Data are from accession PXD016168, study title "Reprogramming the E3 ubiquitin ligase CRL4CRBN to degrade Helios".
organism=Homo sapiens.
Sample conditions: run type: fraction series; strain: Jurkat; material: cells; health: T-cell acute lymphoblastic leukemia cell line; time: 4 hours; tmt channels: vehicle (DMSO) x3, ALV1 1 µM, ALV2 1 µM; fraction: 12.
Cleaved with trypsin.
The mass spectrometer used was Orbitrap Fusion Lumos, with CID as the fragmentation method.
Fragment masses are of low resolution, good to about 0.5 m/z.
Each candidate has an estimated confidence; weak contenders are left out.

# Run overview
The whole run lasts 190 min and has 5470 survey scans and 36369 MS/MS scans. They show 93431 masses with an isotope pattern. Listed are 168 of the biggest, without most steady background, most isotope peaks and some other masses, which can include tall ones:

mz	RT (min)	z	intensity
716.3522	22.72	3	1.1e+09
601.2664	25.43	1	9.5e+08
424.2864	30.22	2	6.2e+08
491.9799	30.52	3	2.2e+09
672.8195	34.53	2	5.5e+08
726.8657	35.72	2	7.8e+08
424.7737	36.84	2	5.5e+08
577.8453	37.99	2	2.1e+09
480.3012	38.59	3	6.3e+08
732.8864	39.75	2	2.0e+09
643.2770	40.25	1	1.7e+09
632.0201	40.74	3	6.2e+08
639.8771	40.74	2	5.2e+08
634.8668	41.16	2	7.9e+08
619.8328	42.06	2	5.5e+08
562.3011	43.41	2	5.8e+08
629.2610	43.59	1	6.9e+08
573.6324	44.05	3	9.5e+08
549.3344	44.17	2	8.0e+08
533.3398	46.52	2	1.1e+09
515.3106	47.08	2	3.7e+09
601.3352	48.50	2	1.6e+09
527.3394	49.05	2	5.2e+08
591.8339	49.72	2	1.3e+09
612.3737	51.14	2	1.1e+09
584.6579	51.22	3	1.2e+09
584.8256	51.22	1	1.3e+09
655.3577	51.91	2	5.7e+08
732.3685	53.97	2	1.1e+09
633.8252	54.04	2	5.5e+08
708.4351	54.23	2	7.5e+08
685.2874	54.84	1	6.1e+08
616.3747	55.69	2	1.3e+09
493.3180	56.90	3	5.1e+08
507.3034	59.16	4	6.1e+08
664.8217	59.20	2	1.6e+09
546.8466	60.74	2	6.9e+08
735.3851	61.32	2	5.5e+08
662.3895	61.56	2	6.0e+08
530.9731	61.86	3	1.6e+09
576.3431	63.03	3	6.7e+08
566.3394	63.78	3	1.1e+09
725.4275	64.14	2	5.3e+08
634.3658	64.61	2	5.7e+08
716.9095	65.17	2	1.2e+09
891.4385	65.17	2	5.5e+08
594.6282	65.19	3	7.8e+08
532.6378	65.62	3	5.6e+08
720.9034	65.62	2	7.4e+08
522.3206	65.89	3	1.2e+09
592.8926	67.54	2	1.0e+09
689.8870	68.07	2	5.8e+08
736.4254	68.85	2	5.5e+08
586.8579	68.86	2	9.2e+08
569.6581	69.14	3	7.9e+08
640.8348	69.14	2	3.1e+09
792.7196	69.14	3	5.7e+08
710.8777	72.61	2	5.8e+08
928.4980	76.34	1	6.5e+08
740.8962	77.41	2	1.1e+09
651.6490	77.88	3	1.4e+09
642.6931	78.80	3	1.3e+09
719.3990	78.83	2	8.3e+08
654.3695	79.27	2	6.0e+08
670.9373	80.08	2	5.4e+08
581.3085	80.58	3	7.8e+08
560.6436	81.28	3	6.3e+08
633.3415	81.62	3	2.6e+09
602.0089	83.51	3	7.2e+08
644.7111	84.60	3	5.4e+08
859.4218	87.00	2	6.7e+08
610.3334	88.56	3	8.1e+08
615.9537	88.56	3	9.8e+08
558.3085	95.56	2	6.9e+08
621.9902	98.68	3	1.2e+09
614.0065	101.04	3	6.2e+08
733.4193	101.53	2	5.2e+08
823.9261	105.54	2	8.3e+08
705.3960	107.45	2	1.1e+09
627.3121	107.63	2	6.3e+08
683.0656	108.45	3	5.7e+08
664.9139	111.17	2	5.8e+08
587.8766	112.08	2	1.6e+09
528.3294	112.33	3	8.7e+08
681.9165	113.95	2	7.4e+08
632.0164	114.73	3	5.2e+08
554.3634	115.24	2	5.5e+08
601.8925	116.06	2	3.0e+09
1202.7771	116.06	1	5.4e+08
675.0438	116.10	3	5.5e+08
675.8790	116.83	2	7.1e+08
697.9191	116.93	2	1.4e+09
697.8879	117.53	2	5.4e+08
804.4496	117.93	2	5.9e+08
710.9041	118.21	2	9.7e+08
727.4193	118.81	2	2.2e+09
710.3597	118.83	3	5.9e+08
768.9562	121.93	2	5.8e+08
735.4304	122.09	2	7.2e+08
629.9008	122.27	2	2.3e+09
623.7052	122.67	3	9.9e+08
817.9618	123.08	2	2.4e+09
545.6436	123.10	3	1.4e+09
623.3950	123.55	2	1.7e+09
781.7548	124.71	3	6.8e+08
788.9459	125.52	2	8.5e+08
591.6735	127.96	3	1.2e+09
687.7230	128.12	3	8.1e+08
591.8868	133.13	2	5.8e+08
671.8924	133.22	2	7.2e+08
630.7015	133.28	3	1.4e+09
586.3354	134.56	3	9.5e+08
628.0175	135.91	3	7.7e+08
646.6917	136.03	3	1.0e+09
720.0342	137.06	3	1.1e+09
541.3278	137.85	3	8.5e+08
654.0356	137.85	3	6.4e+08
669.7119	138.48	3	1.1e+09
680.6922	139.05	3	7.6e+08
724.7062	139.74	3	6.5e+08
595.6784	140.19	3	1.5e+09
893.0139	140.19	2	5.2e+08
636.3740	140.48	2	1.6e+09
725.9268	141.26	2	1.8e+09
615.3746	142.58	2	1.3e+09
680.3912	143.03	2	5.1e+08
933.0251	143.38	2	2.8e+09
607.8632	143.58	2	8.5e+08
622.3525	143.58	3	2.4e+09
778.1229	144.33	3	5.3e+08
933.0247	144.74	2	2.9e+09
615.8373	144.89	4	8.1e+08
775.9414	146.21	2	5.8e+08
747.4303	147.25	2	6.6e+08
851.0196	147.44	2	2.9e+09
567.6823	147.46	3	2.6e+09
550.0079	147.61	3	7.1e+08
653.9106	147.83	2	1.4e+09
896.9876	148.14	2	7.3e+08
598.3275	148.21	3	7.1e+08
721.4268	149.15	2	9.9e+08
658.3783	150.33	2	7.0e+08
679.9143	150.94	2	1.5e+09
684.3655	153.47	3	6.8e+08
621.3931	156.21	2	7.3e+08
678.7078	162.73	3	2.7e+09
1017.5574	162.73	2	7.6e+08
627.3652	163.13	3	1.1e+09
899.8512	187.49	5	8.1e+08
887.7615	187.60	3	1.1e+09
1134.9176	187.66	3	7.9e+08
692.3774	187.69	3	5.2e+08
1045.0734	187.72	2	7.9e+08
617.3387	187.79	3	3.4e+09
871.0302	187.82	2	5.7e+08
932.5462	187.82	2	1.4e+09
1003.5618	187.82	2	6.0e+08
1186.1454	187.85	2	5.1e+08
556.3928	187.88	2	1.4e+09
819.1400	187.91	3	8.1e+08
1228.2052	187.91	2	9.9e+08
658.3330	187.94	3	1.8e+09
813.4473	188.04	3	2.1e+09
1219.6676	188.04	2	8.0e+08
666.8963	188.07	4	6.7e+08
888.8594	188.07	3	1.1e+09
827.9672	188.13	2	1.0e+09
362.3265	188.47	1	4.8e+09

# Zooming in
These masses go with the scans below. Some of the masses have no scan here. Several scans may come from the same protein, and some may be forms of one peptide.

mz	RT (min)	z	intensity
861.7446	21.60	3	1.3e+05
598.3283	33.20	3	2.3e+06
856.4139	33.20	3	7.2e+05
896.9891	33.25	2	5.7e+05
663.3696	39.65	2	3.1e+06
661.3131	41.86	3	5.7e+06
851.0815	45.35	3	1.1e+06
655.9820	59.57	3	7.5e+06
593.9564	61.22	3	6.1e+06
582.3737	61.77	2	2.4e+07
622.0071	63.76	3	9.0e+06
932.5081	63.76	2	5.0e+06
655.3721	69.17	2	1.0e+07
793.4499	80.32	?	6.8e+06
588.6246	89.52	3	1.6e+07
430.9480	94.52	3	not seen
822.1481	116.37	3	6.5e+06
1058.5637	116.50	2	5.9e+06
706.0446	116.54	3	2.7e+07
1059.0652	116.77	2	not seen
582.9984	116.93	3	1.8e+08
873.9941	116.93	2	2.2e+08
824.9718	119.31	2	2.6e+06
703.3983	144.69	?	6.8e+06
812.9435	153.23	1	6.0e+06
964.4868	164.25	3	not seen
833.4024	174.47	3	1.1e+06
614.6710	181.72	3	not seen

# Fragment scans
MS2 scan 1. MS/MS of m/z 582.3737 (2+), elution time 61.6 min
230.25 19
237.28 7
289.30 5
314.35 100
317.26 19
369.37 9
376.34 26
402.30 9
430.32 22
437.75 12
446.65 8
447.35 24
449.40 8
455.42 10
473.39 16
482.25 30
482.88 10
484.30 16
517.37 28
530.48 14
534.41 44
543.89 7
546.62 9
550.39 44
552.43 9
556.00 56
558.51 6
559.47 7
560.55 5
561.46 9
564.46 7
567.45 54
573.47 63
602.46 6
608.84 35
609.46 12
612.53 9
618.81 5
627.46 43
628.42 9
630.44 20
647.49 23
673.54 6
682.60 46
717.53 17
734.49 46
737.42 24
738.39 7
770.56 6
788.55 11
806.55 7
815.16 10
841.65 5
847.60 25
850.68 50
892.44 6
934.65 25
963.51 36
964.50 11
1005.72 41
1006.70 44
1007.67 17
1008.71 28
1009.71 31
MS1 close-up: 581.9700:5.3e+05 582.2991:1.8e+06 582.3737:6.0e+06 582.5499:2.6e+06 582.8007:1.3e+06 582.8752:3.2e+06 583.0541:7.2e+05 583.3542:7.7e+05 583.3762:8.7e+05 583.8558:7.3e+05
Peaks accounted for: 573.47 = precursor-H2O^2, 734.49 = y5, 534.41 = y3, 517.37 = b3, 376.34 = y1, 847.60 = y6, 447.35 = y2, 647.49 = y4, 430.32 = b2, 630.44 = b4, 317.26 = b1, 717.53 = b5, 788.55 = b6, 612.53 = b4-H2O, 402.30 = a2, 602.46 = a4, 770.56 = b6-H2O, 289.30 = a1
Possible peptides:
1) (+229.16)-SLSLSAK(+229.16) - highly likely
Protein: Nucleolar protein 8 (NOL8, Q76FK4)

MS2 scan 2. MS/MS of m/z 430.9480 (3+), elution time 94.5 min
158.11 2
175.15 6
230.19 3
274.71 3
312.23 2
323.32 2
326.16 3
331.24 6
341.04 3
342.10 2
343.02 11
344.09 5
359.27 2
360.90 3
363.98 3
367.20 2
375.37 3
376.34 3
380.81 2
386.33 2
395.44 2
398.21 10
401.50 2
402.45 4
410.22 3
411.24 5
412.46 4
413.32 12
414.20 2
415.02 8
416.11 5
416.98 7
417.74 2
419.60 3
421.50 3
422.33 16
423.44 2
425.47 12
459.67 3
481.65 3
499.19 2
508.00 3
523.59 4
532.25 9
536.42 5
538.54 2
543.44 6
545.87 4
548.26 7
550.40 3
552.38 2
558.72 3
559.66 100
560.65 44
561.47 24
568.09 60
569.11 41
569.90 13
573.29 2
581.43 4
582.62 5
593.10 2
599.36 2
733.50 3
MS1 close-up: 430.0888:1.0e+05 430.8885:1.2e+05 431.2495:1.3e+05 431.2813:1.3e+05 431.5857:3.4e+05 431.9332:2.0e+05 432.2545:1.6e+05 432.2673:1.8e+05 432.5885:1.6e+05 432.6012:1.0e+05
Peaks accounted for: none
Possible peptides: unidentified

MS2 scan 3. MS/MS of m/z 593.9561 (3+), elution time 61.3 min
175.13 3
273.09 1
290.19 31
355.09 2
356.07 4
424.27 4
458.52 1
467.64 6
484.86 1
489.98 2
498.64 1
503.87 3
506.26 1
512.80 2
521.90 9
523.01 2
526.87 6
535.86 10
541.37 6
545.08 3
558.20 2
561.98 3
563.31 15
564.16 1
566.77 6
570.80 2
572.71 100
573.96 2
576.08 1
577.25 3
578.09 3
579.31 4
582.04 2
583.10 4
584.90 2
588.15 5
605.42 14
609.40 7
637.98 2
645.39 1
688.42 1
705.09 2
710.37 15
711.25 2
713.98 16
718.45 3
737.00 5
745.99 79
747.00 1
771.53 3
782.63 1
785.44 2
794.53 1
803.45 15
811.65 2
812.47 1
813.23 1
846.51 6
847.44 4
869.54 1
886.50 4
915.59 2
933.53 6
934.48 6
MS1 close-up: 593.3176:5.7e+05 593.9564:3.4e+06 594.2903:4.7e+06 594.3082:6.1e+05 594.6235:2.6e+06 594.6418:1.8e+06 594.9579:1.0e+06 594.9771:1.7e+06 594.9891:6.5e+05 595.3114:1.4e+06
Peaks accounted for: 745.99 = b11^2, 290.19 = y2, 563.31 = y5, 710.37 = y6, 803.45 = b12^2, 605.42 = b3, 535.86 = b7^2, 609.40 = b8^2, 526.87 = b7-H2O^2, 846.51 = b5, 933.53 = b6, 424.27 = y7^2, 175.13 = y1, 718.45 = b4, 637.98 = b9^2, 711.25 = y6 M+1, 564.16 = y5 M+1
Possible peptides:
1) (+229.16)-LM(+15.99)DLQSHFGTDDR - almost certain
Protein: Nucleolar protein 8 (NOL8, Q76FK4)

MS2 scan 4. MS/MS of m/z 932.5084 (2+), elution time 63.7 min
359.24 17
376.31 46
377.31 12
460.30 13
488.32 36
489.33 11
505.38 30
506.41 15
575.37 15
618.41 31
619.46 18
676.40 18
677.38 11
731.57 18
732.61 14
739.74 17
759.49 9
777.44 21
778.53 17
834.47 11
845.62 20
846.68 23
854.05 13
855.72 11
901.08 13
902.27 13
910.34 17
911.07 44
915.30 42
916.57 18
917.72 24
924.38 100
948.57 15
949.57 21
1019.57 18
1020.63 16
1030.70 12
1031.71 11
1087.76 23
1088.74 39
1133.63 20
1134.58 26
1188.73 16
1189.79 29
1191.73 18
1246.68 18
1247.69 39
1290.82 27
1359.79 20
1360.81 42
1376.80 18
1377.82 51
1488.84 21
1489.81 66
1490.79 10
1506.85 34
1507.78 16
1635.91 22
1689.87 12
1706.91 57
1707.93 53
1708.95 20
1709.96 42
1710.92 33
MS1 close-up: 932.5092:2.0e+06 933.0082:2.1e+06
Peaks accounted for: 924.38 = precursor-NH3^2, 376.31 = y1, 488.32 = b2, 618.41 = y3, 505.38 = y2, 1087.76 = y8, 777.44 = b5, 1488.84 = b12, 1359.79 = b11, 1133.63 = b9, 845.62 = y5, 1246.68 = b10, 1376.80 = y11, 916.57 = y6, 676.40 = b4, 1019.57 = b8, 731.57 = y4, 359.24 = b1, 1188.73 = y9, 948.57 = b7, 575.37 = b3, 460.30 = a2, 1030.70 = y7, 377.31 = y1 M+1, 834.47 = b6, 489.33 = b2 M+1, 759.49 = b5-H2O
Possible peptides:
1) (+229.16)-EESTTGNANLLEK(+229.16) - almost certain
Protein: Nucleolar protein 8 (NOL8, Q76FK4)

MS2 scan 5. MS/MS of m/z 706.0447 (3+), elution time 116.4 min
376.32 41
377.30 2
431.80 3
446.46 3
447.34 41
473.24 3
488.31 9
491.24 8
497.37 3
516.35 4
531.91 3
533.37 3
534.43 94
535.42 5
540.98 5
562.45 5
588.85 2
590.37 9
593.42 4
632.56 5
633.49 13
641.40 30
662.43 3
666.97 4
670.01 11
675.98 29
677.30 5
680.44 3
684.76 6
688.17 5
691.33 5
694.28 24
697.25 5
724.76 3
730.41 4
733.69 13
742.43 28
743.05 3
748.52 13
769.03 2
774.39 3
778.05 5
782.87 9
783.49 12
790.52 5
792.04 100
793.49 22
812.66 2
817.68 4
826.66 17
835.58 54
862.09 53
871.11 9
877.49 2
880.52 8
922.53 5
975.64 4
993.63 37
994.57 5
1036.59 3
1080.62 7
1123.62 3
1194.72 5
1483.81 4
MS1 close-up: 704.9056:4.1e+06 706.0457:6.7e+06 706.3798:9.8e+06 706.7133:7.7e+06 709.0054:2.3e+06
Peaks accounted for: 792.04 = b13^2, 534.43 = y3, 835.58 = y6, 862.09 = b15-H2O^2, 447.34 = y2, 376.32 = y1, 993.63 = b7, 641.40 = b10^2, 675.98 = b11-H2O^2, 742.43 = b12^2, 793.49 = b5, 826.66 = b14-H2O^2, 733.69 = b12-H2O^2, 633.49 = y4, 748.52 = y5, 782.87 = b13-H2O^2, 871.11 = b15^2, 880.52 = b6, 1080.62 = b8, 922.53 = y7, 562.45 = y9^2, 540.98 = b8^2, 994.57 = b7 M+1, 535.42 = y3 M+1, 1194.72 = b9, 516.35 = y3-H2O, 593.42 = b3, 1483.81 = b12, 975.64 = b7-H2O, 730.41 = y5-H2O, 1123.62 = y9, 680.44 = b4, 531.91 = b8-H2O^2, 1036.59 = y8, 377.30 = y1 M+1, 588.85 = b9-H2O^2
Possible peptides:
1) (+229.16)-TDFSLSISNSSDVSAK(+229.16) - almost certain
Protein: Nucleolar protein 8 (NOL8, Q76FK4)

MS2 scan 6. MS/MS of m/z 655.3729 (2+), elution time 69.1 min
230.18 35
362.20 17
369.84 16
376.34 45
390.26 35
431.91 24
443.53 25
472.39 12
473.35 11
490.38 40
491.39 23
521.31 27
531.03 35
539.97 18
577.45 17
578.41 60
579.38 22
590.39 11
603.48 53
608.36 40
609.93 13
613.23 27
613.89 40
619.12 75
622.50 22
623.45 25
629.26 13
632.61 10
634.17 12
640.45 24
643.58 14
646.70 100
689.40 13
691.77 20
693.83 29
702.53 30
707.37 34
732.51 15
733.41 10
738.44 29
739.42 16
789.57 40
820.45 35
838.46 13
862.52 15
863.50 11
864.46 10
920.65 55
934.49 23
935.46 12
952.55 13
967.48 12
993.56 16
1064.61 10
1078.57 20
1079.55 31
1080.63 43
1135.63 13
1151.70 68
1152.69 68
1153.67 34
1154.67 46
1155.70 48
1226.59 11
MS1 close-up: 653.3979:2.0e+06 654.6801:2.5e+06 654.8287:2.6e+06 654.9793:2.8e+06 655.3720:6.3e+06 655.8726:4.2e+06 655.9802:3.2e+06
Peaks accounted for: 646.70 = precursor-H2O^2, 920.65 = y6, 603.48 = y3, 376.34 = y1, 608.36 = b3, 789.57 = y5, 490.38 = y2, 390.26 = b1, 820.45 = b5, 707.37 = b4, 702.53 = y4, 521.31 = b2, 934.49 = b6, 362.20 = a1, 689.40 = b4-H2O, 935.46 = b6 M+1, 472.39 = y2-H2O, 590.39 = b3-H2O
Possible peptides:
1) (+229.16)-C(+57.02)MSVLNK(+229.16) - almost certain
Protein: Nucleolar protein 8 (NOL8, Q76FK4)

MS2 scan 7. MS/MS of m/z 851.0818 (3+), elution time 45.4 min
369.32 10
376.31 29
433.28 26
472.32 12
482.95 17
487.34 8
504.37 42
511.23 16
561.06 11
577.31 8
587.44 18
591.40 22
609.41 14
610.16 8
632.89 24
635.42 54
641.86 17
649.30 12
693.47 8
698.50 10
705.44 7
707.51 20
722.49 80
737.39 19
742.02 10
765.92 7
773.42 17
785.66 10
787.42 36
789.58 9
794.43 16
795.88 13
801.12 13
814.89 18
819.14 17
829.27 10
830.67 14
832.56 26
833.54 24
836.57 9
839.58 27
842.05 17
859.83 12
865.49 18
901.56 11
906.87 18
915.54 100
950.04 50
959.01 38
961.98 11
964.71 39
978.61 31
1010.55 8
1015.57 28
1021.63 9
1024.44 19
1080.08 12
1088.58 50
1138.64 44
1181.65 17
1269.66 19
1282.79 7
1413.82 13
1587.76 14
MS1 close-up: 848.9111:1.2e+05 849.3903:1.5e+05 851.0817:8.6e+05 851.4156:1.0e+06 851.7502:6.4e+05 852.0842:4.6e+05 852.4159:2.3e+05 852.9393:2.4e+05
Peaks accounted for: 915.54 = b13^2, 722.49 = y4, 635.42 = y3, 950.04 = b14-H2O^2, 1088.58 = b16^2, 1138.64 = y7, 504.37 = y2, 964.71 = b6, 959.01 = b14^2, 787.42 = b11^2, 978.61 = y6, 376.31 = y1, 1015.57 = b15-H2O^2, 433.28 = b5^2, 832.56 = y5-H2O, 632.89 = b9-H2O^2, 591.40 = b8^2 or b3-H2O, 707.51 = b10^2, 737.39 = b4 or y16^3, 1024.44 = b15^2, 1269.66 = y8, 865.49 = b5, 1181.65 = b8, 482.95 = b6^2, 641.86 = b9^2, 794.43 = y11^2, 1587.76 = y11, 609.41 = b3, 1413.82 = b10, 472.32 = b2, 698.50 = b10-H2O^2, 369.32 = b4^2, 1021.63 = b7, 487.34 = y2-NH3, 765.92 = y10^2, 1282.79 = b9, 705.44 = y4-NH3
Possible peptides:
1) (+229.16)-LEHQQVGC(+57.02)TMC(+57.02)QQSMQK(+229.16) - almost certain
Protein: XIAP-associated factor 1 (XAF1, Q6GPH4)

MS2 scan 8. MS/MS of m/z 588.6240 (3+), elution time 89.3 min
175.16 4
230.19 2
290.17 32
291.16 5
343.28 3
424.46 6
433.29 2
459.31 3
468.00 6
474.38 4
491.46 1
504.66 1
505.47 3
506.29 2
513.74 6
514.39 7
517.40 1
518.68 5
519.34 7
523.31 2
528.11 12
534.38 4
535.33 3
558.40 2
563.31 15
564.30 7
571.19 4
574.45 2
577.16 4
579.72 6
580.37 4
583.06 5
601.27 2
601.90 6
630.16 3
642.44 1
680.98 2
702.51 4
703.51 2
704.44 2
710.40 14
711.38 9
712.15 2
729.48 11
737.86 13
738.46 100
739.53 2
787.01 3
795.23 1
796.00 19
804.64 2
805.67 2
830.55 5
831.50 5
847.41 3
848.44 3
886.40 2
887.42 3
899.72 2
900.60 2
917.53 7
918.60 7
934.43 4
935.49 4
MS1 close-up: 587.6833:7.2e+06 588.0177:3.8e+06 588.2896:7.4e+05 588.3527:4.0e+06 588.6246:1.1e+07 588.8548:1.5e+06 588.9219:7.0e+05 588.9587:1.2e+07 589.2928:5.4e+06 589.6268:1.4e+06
Compared with scan 3, this peptide measures about 16.00 Da lighter. The peaks in common include scan 3's y1, y2, y5, y6 and y7^2. Shifted by that mass, divided by the ion's charge: scan 3's b4 to 702.51, b5 to 830.55, b6 to 917.53, b7^2 to 528.11, b11^2 to 737.86.
Peaks accounted for: 290.17 = y2, 563.31 = y5, 710.40 = y6, 737.86 = b11^2, 528.11 = b7^2, 564.30 = y5 M+1, 917.53 = b6, 424.46 = y7^2, 830.55 = b5, 474.38 = b2, 702.51 = b4, 934.43 = y8, 175.16 = y1, 847.41 = y7, 343.28 = b1, 703.51 = b4 M+1
Possible peptides:
1) (+229.16)-LMDLQSHFGTDDR - almost certain
Protein: Nucleolar protein 8 (NOL8, Q76FK4)

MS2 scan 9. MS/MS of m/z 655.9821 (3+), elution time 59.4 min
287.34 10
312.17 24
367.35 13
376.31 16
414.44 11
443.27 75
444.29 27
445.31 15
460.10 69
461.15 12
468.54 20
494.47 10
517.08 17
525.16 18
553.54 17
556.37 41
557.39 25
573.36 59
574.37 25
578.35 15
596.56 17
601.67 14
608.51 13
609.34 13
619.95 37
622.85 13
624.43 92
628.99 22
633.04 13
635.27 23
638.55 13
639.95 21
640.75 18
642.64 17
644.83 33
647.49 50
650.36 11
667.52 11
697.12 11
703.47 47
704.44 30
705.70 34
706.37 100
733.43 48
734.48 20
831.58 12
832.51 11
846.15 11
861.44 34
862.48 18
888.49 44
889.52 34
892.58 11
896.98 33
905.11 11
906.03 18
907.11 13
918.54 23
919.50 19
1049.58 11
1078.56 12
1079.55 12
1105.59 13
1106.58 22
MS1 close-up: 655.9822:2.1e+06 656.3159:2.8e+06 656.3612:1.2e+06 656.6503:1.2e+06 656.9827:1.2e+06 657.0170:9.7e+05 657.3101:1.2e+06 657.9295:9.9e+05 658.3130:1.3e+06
Peaks accounted for: 443.27 = y3, 573.36 = b3, 733.43 = b4, 703.47 = y5, 888.49 = y7, 556.37 = y4, 705.70 = b10^2, 861.44 = b5, 444.29 = y3 M+1, 574.37 = b3 M+1, 312.17 = y2, 918.54 = b6, 734.48 = b4 M+1, 862.48 = b5 M+1, 553.54 = y9^2, 1105.59 = y9, 831.58 = y6, 1078.56 = b7, 650.36 = precursor-H2O^3
Possible peptides:
1) (+229.16)-TELC(+57.02)QGC(+57.02)GQFIMHR - almost certain
Protein: XIAP-associated factor 1 (XAF1, Q6GPH4)

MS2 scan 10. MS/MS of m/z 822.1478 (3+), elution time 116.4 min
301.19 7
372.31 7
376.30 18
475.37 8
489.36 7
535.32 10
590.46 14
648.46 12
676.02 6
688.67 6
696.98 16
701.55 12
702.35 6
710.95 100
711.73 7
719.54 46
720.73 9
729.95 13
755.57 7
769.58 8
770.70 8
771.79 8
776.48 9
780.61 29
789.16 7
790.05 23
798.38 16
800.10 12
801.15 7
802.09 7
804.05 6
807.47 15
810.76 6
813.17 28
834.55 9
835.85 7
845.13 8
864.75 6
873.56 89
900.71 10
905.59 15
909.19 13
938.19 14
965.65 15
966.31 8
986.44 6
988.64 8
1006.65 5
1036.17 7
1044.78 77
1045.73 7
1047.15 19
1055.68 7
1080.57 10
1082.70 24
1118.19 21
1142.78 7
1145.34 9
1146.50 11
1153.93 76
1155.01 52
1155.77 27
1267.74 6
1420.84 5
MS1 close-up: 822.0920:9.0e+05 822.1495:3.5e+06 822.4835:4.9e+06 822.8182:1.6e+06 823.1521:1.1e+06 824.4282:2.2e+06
Peaks accounted for: 710.95 = b9^2, 873.56 = b12^2, 1044.78 = y7, 719.54 = y4, 780.61 = y10^2, 1082.70 = y15^2, 1047.15 = y14^2, 376.30 = y1, 905.59 = b6, 965.65 = y13^2, 938.19 = b13^2, 590.46 = y3, 729.95 = y9^2, 909.19 = y12^2, 648.46 = b4, 701.55 = y8^2 or y4-H2O, 535.32 = b3, 834.55 = y5, 776.48 = b5, 720.73 = y4 M+1, 845.13 = y11^2, 489.36 = y2, 1036.17 = b15-H2O^2, 372.31 = b2, 1045.73 = y7 M+1, 301.19 = b1, 864.75 = b12-H2O^2, 1420.84 = b9, 1006.65 = b7
Possible peptides:
1) (+229.16)-AAYLQETGK(+229.16)PLDETLK(+229.16) - almost certain
Protein: Annexin A1 (ANXA1, P04083)

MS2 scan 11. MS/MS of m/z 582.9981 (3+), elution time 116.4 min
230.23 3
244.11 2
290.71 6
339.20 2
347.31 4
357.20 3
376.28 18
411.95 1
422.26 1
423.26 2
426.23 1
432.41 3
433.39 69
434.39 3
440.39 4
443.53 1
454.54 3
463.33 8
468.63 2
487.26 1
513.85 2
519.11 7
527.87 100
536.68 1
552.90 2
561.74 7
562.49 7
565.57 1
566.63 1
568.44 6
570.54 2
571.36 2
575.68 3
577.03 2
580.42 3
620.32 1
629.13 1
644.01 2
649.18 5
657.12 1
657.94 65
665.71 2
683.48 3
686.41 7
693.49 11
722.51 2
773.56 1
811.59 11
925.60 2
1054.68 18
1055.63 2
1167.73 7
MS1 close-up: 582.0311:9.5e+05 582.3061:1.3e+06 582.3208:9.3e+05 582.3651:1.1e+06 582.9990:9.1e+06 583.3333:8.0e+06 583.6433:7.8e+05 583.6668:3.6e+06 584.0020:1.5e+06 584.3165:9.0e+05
Peaks accounted for: 527.87 = b7^2, 433.39 = y2, 657.94 = b9^2, 1054.68 = b7, 376.28 = y1, 693.49 = y4, 811.59 = b5, 463.33 = b6^2, 1167.73 = b8, 686.41 = b10^2, 562.49 = y3-H2O, 568.44 = b3, 290.71 = y3^2, 347.31 = y4^2, 440.39 = b2, 434.39 = y2 M+1, 580.42 = y3, 683.48 = b4, 1055.63 = b7 M+1, 925.60 = b6
Possible peptides:
1) (+229.16)-PLQDQNELFGK(+229.16) - almost certain
Protein: Splicing factor 3A subunit 3 (SF3A3, Q12874)

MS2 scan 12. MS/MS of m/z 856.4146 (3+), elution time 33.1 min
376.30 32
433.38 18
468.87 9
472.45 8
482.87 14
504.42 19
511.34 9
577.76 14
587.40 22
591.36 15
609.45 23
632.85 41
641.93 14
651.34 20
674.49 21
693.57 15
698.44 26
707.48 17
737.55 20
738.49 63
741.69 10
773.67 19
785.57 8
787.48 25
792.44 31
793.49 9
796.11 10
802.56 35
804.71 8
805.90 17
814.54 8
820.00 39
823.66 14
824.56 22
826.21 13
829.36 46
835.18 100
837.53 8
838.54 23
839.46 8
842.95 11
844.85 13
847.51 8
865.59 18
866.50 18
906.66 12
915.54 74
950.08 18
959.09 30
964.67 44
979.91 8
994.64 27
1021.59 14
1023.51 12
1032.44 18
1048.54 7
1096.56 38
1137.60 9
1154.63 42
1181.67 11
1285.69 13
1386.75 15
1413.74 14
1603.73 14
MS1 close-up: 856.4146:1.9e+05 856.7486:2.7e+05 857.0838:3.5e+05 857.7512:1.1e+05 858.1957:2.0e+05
Against scan 7, the neutral mass is about 16.00 Da heavier. Recurring here: scan 7's b9^2, b10, b10^2, b11^2, b13^2, b14^2, y1 and y2. Moved by the same mass, divided by the ion's charge: scan 7's b15^2 to 1032.44, b16^2 to 1096.56, y3 to 651.34, y4 to 738.49, y6 to 994.64.
Peaks accounted for: 915.54 = b13^2, 738.49 = y4, 964.67 = b6, 1154.63 = y7, 632.85 = b9-H2O^2, 1096.56 = b16^2, 802.56 = y11^2, 376.30 = y1, 959.09 = b14^2, 994.64 = y6, 698.44 = b10-H2O^2, 787.48 = b11^2, 609.45 = b3, 737.55 = b4, 651.34 = y3, 504.42 = y2, 433.38 = b5^2, 865.59 = b5, 950.08 = b14-H2O^2, 866.50 = y5, 1032.44 = b15^2, 707.48 = b10^2, 591.36 = b8^2 or b3-H2O, 1386.75 = y9, 1413.74 = b10, 482.87 = b6^2, 1021.59 = b7, 1603.73 = y11, 641.93 = b9^2, 577.76 = y7^2, 1285.69 = y8, 906.66 = b13-H2O^2, 1023.51 = b15-H2O^2, 1181.67 = b8, 511.34 = b7^2, 1137.60 = y7-NH3, 837.53 = a5, 472.45 = b2, 847.51 = b5-H2O, 979.91 = y14^2, 1048.54 = y15^2
Possible peptides:
1) (+229.16)-LEHQQVGC(+57.02)TMC(+57.02)QQSM(+15.99)QK(+229.16) - almost certain
Protein: XIAP-associated factor 1 (XAF1, Q6GPH4)

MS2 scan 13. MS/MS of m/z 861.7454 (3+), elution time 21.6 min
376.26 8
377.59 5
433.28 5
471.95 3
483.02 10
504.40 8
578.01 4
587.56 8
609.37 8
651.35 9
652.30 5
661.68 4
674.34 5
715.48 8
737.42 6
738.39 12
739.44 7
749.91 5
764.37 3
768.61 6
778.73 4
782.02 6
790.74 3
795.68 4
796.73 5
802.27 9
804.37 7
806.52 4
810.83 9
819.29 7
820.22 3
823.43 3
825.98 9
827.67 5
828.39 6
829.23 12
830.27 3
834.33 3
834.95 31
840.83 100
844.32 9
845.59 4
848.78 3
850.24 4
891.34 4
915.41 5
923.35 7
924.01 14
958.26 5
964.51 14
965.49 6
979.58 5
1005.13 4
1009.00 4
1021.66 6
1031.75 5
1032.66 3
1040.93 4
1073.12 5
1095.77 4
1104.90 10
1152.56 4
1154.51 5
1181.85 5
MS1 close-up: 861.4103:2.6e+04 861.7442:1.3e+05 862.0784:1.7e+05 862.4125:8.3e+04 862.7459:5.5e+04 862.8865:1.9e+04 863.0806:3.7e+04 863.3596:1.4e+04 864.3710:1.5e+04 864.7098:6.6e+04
Compared with scan 12, the neutral mass is about 15.99 Da heavier. Recurring here: that scan's b6, b6^2, b7, y1, y2, y3, y4 and y7. Shifted by that mass, divided by the ion's charge: that scan's b10^2 to 715.48, b16^2 to 1104.90, y11^2 to 810.83.
Peaks accounted for: 964.51 = b6, 924.01 = y13^2, 738.39 = y4, 483.02 = b6^2, 1104.90 = b16^2, 651.35 = y3, 810.83 = y11^2, 376.26 = y1, 609.37 = b3, 715.48 = b10^2, 504.40 = y2, 739.44 = y4 M+1, 782.02 = y10^2, 1021.66 = b7, 965.49 = b6 M+1, 737.42 = b4, 1154.51 = y7, 652.30 = y3 M+1
Possible peptides:
1) (+229.16)-LEHQQVGC(+57.02)TM(+15.99)C(+57.02)QQSM(+15.99)QK(+229.16) - almost certain
Protein: XIAP-associated factor 1 (XAF1, Q6GPH4)

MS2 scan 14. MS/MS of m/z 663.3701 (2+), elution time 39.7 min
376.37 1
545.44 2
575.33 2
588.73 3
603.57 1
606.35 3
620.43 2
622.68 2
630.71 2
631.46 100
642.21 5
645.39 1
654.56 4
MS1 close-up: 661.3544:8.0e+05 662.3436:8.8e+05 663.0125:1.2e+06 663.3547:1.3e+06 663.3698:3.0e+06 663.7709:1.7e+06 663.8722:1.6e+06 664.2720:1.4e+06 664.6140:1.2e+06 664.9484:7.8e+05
Peaks accounted for: 654.56 = precursor-H2O^2, 606.35 = b3-H2O
Possible peptides:
1) (+229.16)-C(+57.02)M(+15.99)SVLNK(+229.16) - highly likely
Protein: Nucleolar protein 8 (NOL8, Q76FK4)

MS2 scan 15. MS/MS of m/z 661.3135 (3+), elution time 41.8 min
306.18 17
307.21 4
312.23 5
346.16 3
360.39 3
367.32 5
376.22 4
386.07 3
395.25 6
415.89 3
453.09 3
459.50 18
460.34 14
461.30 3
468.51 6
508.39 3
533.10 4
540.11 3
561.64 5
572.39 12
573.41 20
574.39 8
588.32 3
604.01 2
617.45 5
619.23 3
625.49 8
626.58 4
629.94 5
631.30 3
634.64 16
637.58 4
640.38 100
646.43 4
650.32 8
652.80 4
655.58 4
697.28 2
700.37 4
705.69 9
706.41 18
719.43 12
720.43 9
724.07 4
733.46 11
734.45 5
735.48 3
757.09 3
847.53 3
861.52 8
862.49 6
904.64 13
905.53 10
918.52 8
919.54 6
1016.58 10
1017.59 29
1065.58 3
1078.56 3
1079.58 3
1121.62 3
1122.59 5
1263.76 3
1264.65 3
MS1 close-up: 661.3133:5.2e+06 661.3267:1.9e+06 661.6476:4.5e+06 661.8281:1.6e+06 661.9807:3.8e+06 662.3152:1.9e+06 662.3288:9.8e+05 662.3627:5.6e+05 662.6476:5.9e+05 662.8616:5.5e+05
Compared with scan 9, this peptide measures about 15.99 Da heavier. Recurring here: that scan's b3, b4, b5, b6, b7 and y2. Shifted by that mass: that scan's y4 to 572.39, y5 to 719.43, y6 to 847.53, y9 to 1121.62.
Peaks accounted for: 573.41 = b3, 904.64 = b13^2 or y7, 719.43 = y5, 572.39 = y4, 733.46 = b4, 705.69 = y11^2 or b10^2, 625.49 = y10^2, 918.52 = b6, 861.52 = b5, 574.39 = b3 M+1, 312.23 = y2, 734.45 = b4 M+1, 1078.56 = b7, 1263.76 = b9, 847.53 = y6, 1121.62 = y9
Possible peptides:
1) (+229.16)-TELC(+57.02)QGC(+57.02)GQFIM(+15.99)HR - almost certain
Protein: XIAP-associated factor 1 (XAF1, Q6GPH4)

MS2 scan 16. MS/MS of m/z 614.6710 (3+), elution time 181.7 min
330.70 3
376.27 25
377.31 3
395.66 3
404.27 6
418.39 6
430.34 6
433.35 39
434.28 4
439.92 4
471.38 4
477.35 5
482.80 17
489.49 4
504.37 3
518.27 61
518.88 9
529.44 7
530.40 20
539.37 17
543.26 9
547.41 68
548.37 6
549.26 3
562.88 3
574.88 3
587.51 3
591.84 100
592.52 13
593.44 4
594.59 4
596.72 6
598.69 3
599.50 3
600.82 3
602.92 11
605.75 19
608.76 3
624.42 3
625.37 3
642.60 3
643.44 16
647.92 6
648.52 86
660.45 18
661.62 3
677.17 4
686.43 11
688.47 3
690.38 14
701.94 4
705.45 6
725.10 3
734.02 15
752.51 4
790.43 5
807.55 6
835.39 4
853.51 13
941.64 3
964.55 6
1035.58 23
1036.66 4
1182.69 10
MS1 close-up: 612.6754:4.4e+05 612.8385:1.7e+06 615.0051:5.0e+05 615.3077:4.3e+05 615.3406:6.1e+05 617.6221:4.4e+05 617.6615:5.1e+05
Peaks accounted for: 591.84 = b9^2, 648.52 = b10^2, 547.41 = y3, 518.27 = b8^2, 433.35 = y2, 376.27 = y1, 1035.58 = b8, 530.40 = y3-NH3, 660.45 = y4, 482.80 = b7^2, 643.44 = y4-NH3, 734.02 = b12^2, 686.43 = y10^2, 1182.69 = b9, 529.44 = y3-H2O, 964.55 = b7, 548.37 = y3 M+1, 404.27 = y5^2, 705.45 = b11^2, 807.55 = y5, 418.39 = b6^2, 1036.66 = b8 M+1, 439.92 = y6^2, 471.38 = b3, 434.28 = y2 M+1, 688.47 = b5, 377.31 = y1 M+1, 661.62 = y4 M+1, 504.37 = y7^2
Possible peptides:
1) (+229.16)-AAVC(+57.02)GFEAFINGK(+229.16) - almost certain
Protein: Protein mono-ADP-ribosyltransferase PARP4 (PARP4, Q9UKK3)

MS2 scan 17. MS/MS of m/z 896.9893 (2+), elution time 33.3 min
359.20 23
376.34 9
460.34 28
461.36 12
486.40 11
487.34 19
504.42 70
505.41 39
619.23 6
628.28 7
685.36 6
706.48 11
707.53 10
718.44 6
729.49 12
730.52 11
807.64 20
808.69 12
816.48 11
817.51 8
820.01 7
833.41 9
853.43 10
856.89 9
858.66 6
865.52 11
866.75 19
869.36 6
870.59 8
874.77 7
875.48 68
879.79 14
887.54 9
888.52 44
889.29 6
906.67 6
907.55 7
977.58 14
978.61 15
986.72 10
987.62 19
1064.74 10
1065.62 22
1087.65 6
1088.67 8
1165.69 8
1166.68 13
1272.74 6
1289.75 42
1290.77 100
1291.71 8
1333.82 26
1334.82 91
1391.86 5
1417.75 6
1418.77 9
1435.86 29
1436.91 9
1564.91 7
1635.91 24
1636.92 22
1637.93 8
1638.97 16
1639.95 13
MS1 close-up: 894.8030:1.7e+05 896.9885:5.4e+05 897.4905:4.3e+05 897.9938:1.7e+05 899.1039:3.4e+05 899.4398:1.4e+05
Peaks accounted for: 504.42 = y2, 1289.75 = b11, 460.34 = b2, 1333.82 = y11, 359.20 = b1, 807.64 = y5, 487.34 = y2-NH3, 977.58 = y7, 808.69 = y5 M+1, 729.49 = b5, 461.36 = b2 M+1, 486.40 = y2-H2O, 816.48 = b6, 706.48 = y4, 986.72 = b8, 1064.74 = y8, 376.34 = y1, 887.54 = b7, 870.59 = b7-NH3, 1165.69 = y9, 628.28 = b4, 906.67 = y6, 1272.74 = b11-NH3, 1417.75 = b12, 1087.65 = b9
Possible peptides:
1) (+229.16)-ETPATSAVTSDQK(+229.16) - almost certain
Protein: Protein FAM234B (FAM234B, A2RU67)

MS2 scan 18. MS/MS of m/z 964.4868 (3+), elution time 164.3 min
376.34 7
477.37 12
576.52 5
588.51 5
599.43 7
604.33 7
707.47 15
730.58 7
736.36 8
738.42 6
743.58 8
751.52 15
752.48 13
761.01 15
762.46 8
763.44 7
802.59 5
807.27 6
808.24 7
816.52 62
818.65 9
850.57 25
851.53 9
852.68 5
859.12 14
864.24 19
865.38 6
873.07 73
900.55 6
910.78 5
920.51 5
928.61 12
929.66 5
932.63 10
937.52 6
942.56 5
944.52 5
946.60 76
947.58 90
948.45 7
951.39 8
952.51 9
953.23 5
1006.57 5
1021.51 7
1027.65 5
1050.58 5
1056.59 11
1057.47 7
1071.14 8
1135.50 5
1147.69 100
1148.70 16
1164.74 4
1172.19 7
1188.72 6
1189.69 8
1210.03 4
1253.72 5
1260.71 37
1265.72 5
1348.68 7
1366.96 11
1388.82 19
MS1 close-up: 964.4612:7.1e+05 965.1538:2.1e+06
Peaks accounted for: 1147.69 = y10, 947.58 = b6-H2O, 873.07 = b14^2, 816.52 = b13^2, 1260.71 = y11, 850.57 = b5, 864.24 = b14-H2O^2 or y15^2, 1388.82 = y12, 1148.70 = y10 M+1, 751.52 = b4 or y6, 851.53 = b5 M+1, 1172.19 = b20^2, 1021.51 = y19^2, 1348.68 = b11-H2O, 948.45 = b6-H2O M+1, 1050.58 = y9, 588.51 = b3, 1265.72 = b10, 1006.57 = b17^2, 1164.74 = b9
Possible peptides:
1) (+229.16)-VMQYVN(+0.98)GAATTHQLPVAEAMLTC(+57.02)R - highly likely
Protein: Phosphofurin acidic cluster sorting protein 1 (PACS1, Q6VY07)

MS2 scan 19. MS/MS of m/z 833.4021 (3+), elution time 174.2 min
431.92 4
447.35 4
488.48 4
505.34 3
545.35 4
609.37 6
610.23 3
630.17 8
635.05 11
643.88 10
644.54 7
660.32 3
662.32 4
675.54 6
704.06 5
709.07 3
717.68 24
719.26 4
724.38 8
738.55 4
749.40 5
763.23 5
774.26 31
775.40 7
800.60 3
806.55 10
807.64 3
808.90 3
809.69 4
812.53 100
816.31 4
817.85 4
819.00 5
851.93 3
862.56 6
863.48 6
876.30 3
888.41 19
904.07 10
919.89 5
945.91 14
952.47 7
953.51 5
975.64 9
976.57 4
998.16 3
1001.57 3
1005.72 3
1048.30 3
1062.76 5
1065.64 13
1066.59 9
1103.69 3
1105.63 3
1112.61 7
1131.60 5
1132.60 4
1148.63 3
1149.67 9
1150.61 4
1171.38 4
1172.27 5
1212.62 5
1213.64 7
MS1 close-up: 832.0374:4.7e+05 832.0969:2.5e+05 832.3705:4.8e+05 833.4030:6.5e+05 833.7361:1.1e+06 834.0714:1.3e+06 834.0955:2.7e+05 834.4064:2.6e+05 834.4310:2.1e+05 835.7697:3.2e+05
Peaks accounted for: 774.26 = b11^2, 717.68 = b10^2, 888.41 = b13^2, 945.91 = b14^2, 1065.64 = y9, 635.05 = b9-H2O^2, 643.88 = b9^2, 1066.59 = y9 M+1, 1149.67 = b8, 975.64 = b6, 724.38 = y6, 952.47 = y8, 609.37 = y5, 862.56 = b5, 675.54 = y11^2, 819.00 = y14^2, 1212.62 = y10, 953.51 = y8 M+1, 749.40 = b4, 1062.76 = b7, 976.57 = b6 M+1, 1150.61 = b8 M+1, 505.34 = b2
Possible peptides:
1) (+229.16)-DC(+57.02)PFLISSHFLLDDGM(+15.99)ETR - almost certain
Protein: Protein mono-ADP-ribosyltransferase PARP4 (PARP4, Q9UKK3)

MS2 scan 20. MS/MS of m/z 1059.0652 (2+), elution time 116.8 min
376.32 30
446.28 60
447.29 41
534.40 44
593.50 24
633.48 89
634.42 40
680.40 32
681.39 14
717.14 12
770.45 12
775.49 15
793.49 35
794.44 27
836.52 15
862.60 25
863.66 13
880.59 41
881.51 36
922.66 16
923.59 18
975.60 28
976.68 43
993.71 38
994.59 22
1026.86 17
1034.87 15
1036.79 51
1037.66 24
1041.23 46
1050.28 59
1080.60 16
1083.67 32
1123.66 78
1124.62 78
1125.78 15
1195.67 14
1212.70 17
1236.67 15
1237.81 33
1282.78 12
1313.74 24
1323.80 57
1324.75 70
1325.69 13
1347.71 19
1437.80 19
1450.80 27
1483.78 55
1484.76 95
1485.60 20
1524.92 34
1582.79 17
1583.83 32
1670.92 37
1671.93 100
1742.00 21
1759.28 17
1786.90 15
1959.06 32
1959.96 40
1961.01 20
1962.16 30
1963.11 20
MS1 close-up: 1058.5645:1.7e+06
Peaks accounted for: 633.48 = y4, 1123.66 = y9, 446.28 = b2, 1323.80 = y11, 1483.78 = b12, 1036.79 = y8, 534.40 = y3, 880.59 = b6, 634.42 = y4 M+1, 993.71 = b7, 1670.92 = y14, 793.49 = b5, 680.40 = b4, 376.32 = y1, 975.60 = b7-H2O, 862.60 = b6-H2O, 1037.66 = y8 M+1, 593.50 = b3, 994.59 = b7 M+1, 1582.79 = b13, 922.66 = y7, 1080.60 = b8, 775.49 = b5-H2O, 1236.67 = y10, 681.39 = b4 M+1, 863.66 = b6-H2O M+1
Possible peptides:
1) (+229.16)-TDFSLSISNSSDVSAK(+229.16) selected as M+1 - about even
2) (+229.16)-TDFSLSISN(+0.98)SSDVSAK(+229.16) - about even
Deamidation and a 13C precursor both add about 1 Da.
Protein: Nucleolar protein 8 (NOL8, Q76FK4)

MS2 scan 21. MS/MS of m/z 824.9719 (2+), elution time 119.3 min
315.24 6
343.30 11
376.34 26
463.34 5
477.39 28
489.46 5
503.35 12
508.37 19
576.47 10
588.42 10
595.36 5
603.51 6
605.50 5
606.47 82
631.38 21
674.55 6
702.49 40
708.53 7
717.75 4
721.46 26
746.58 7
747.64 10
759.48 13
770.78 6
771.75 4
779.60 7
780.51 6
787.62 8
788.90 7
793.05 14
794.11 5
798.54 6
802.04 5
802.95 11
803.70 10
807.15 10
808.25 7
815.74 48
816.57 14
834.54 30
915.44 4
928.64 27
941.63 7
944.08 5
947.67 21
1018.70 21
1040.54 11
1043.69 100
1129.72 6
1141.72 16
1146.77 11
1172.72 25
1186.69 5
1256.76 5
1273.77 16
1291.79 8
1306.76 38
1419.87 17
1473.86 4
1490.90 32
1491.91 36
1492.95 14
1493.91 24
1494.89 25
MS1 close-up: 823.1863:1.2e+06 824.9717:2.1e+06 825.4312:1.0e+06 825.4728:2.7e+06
Peaks accounted for: 1043.69 = b7, 606.47 = y3, 702.49 = b4, 1306.76 = y9, 834.54 = y5, 477.39 = y2, 928.64 = b6, 376.34 = y1, 721.46 = y4, 1172.72 = b8, 1018.70 = y7, 947.67 = y6, 631.38 = b3, 1273.77 = b9, 503.35 = b2, 343.30 = b1, 1146.77 = y8, 588.42 = y3-H2O, 674.55 = a4, 798.54 = b5-NH3, 315.24 = a1, 1129.72 = y8-NH3, 603.51 = a3, 1256.76 = b9-NH3
Possible peptides:
1) (+229.16)-LC(+57.02)QAILDETK(+229.16) - almost certain
Protein: Annexin A1 (ANXA1, P04083)

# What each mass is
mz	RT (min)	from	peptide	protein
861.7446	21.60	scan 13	(+229.16)-LEHQQVGC(+57.02)TM(+15.99)C(+57.02)QQSM(+15.99)QK(+229.16)	XAF1
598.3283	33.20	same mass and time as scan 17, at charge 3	(+229.16)-ETPATSAVTSDQK(+229.16)	FAM234B
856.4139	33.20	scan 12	(+229.16)-LEHQQVGC(+57.02)TMC(+57.02)QQSM(+15.99)QK(+229.16)	XAF1
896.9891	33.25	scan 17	(+229.16)-ETPATSAVTSDQK(+229.16)	FAM234B
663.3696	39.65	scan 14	(+229.16)-C(+57.02)M(+15.99)SVLNK(+229.16)	NOL8
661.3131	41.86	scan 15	(+229.16)-TELC(+57.02)QGC(+57.02)GQFIM(+15.99)HR	XAF1
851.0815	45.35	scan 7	(+229.16)-LEHQQVGC(+57.02)TMC(+57.02)QQSMQK(+229.16)	XAF1
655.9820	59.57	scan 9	(+229.16)-TELC(+57.02)QGC(+57.02)GQFIMHR	XAF1
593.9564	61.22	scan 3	(+229.16)-LM(+15.99)DLQSHFGTDDR	NOL8
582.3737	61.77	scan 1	(+229.16)-SLSLSAK(+229.16)	NOL8
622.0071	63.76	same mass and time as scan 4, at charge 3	(+229.16)-EESTTGNANLLEK(+229.16)	NOL8
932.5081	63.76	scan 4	(+229.16)-EESTTGNANLLEK(+229.16)	NOL8
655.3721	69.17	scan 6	(+229.16)-C(+57.02)MSVLNK(+229.16)	NOL8
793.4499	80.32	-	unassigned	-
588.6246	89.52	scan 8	(+229.16)-LMDLQSHFGTDDR	NOL8
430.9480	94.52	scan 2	unassigned	-
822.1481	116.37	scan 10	(+229.16)-AAYLQETGK(+229.16)PLDETLK(+229.16)	ANXA1
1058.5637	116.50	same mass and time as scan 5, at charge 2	(+229.16)-TDFSLSISNSSDVSAK(+229.16)	NOL8
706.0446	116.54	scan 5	(+229.16)-TDFSLSISNSSDVSAK(+229.16)	NOL8
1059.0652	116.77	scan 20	(+229.16)-TDFSLSISNSSDVSAK(+229.16) selected as M+1 (uncertain)	NOL8
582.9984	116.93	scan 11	(+229.16)-PLQDQNELFGK(+229.16)	SF3A3
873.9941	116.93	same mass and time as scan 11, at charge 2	(+229.16)-PLQDQNELFGK(+229.16)	SF3A3
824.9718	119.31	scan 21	(+229.16)-LC(+57.02)QAILDETK(+229.16)	ANXA1
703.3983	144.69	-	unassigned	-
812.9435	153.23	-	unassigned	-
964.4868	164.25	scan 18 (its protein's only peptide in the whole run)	(+229.16)-VMQYVN(+0.98)GAATTHQLPVAEAMLTC(+57.02)R	PACS1 (rests on one peptide)
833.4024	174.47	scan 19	(+229.16)-DC(+57.02)PFLISSHFLLDDGM(+15.99)ETR	PARP4
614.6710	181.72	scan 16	(+229.16)-AAVC(+57.02)GFEAFINGK(+229.16)	PARP4

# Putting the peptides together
- Scans 1, 3, 4, 5, 6, 8, 14 and 20: 5 peptides of Nucleolar protein 8 (NOL8, Q76FK4). These scans cover residues 68-74, 107-119, 681-687, 736-751 and 866-878 of its 1167 residues.
- Scans 7, 9, 12, 13 and 15: 2 peptides of XIAP-associated factor 1 (XAF1, Q6GPH4). These scans cover residues 52-68 and 109-122 of its 301 residues.
- Scans 10 and 21: 2 peptides of Annexin A1 (ANXA1, P04083). These scans cover residues 82-97 and 323-332 of its 346 residues.
- Scans 16 and 19: 2 peptides of Protein mono-ADP-ribosyltransferase PARP4 (PARP4, Q9UKK3). These scans cover residues 181-199 and 665-677 of its 1724 residues.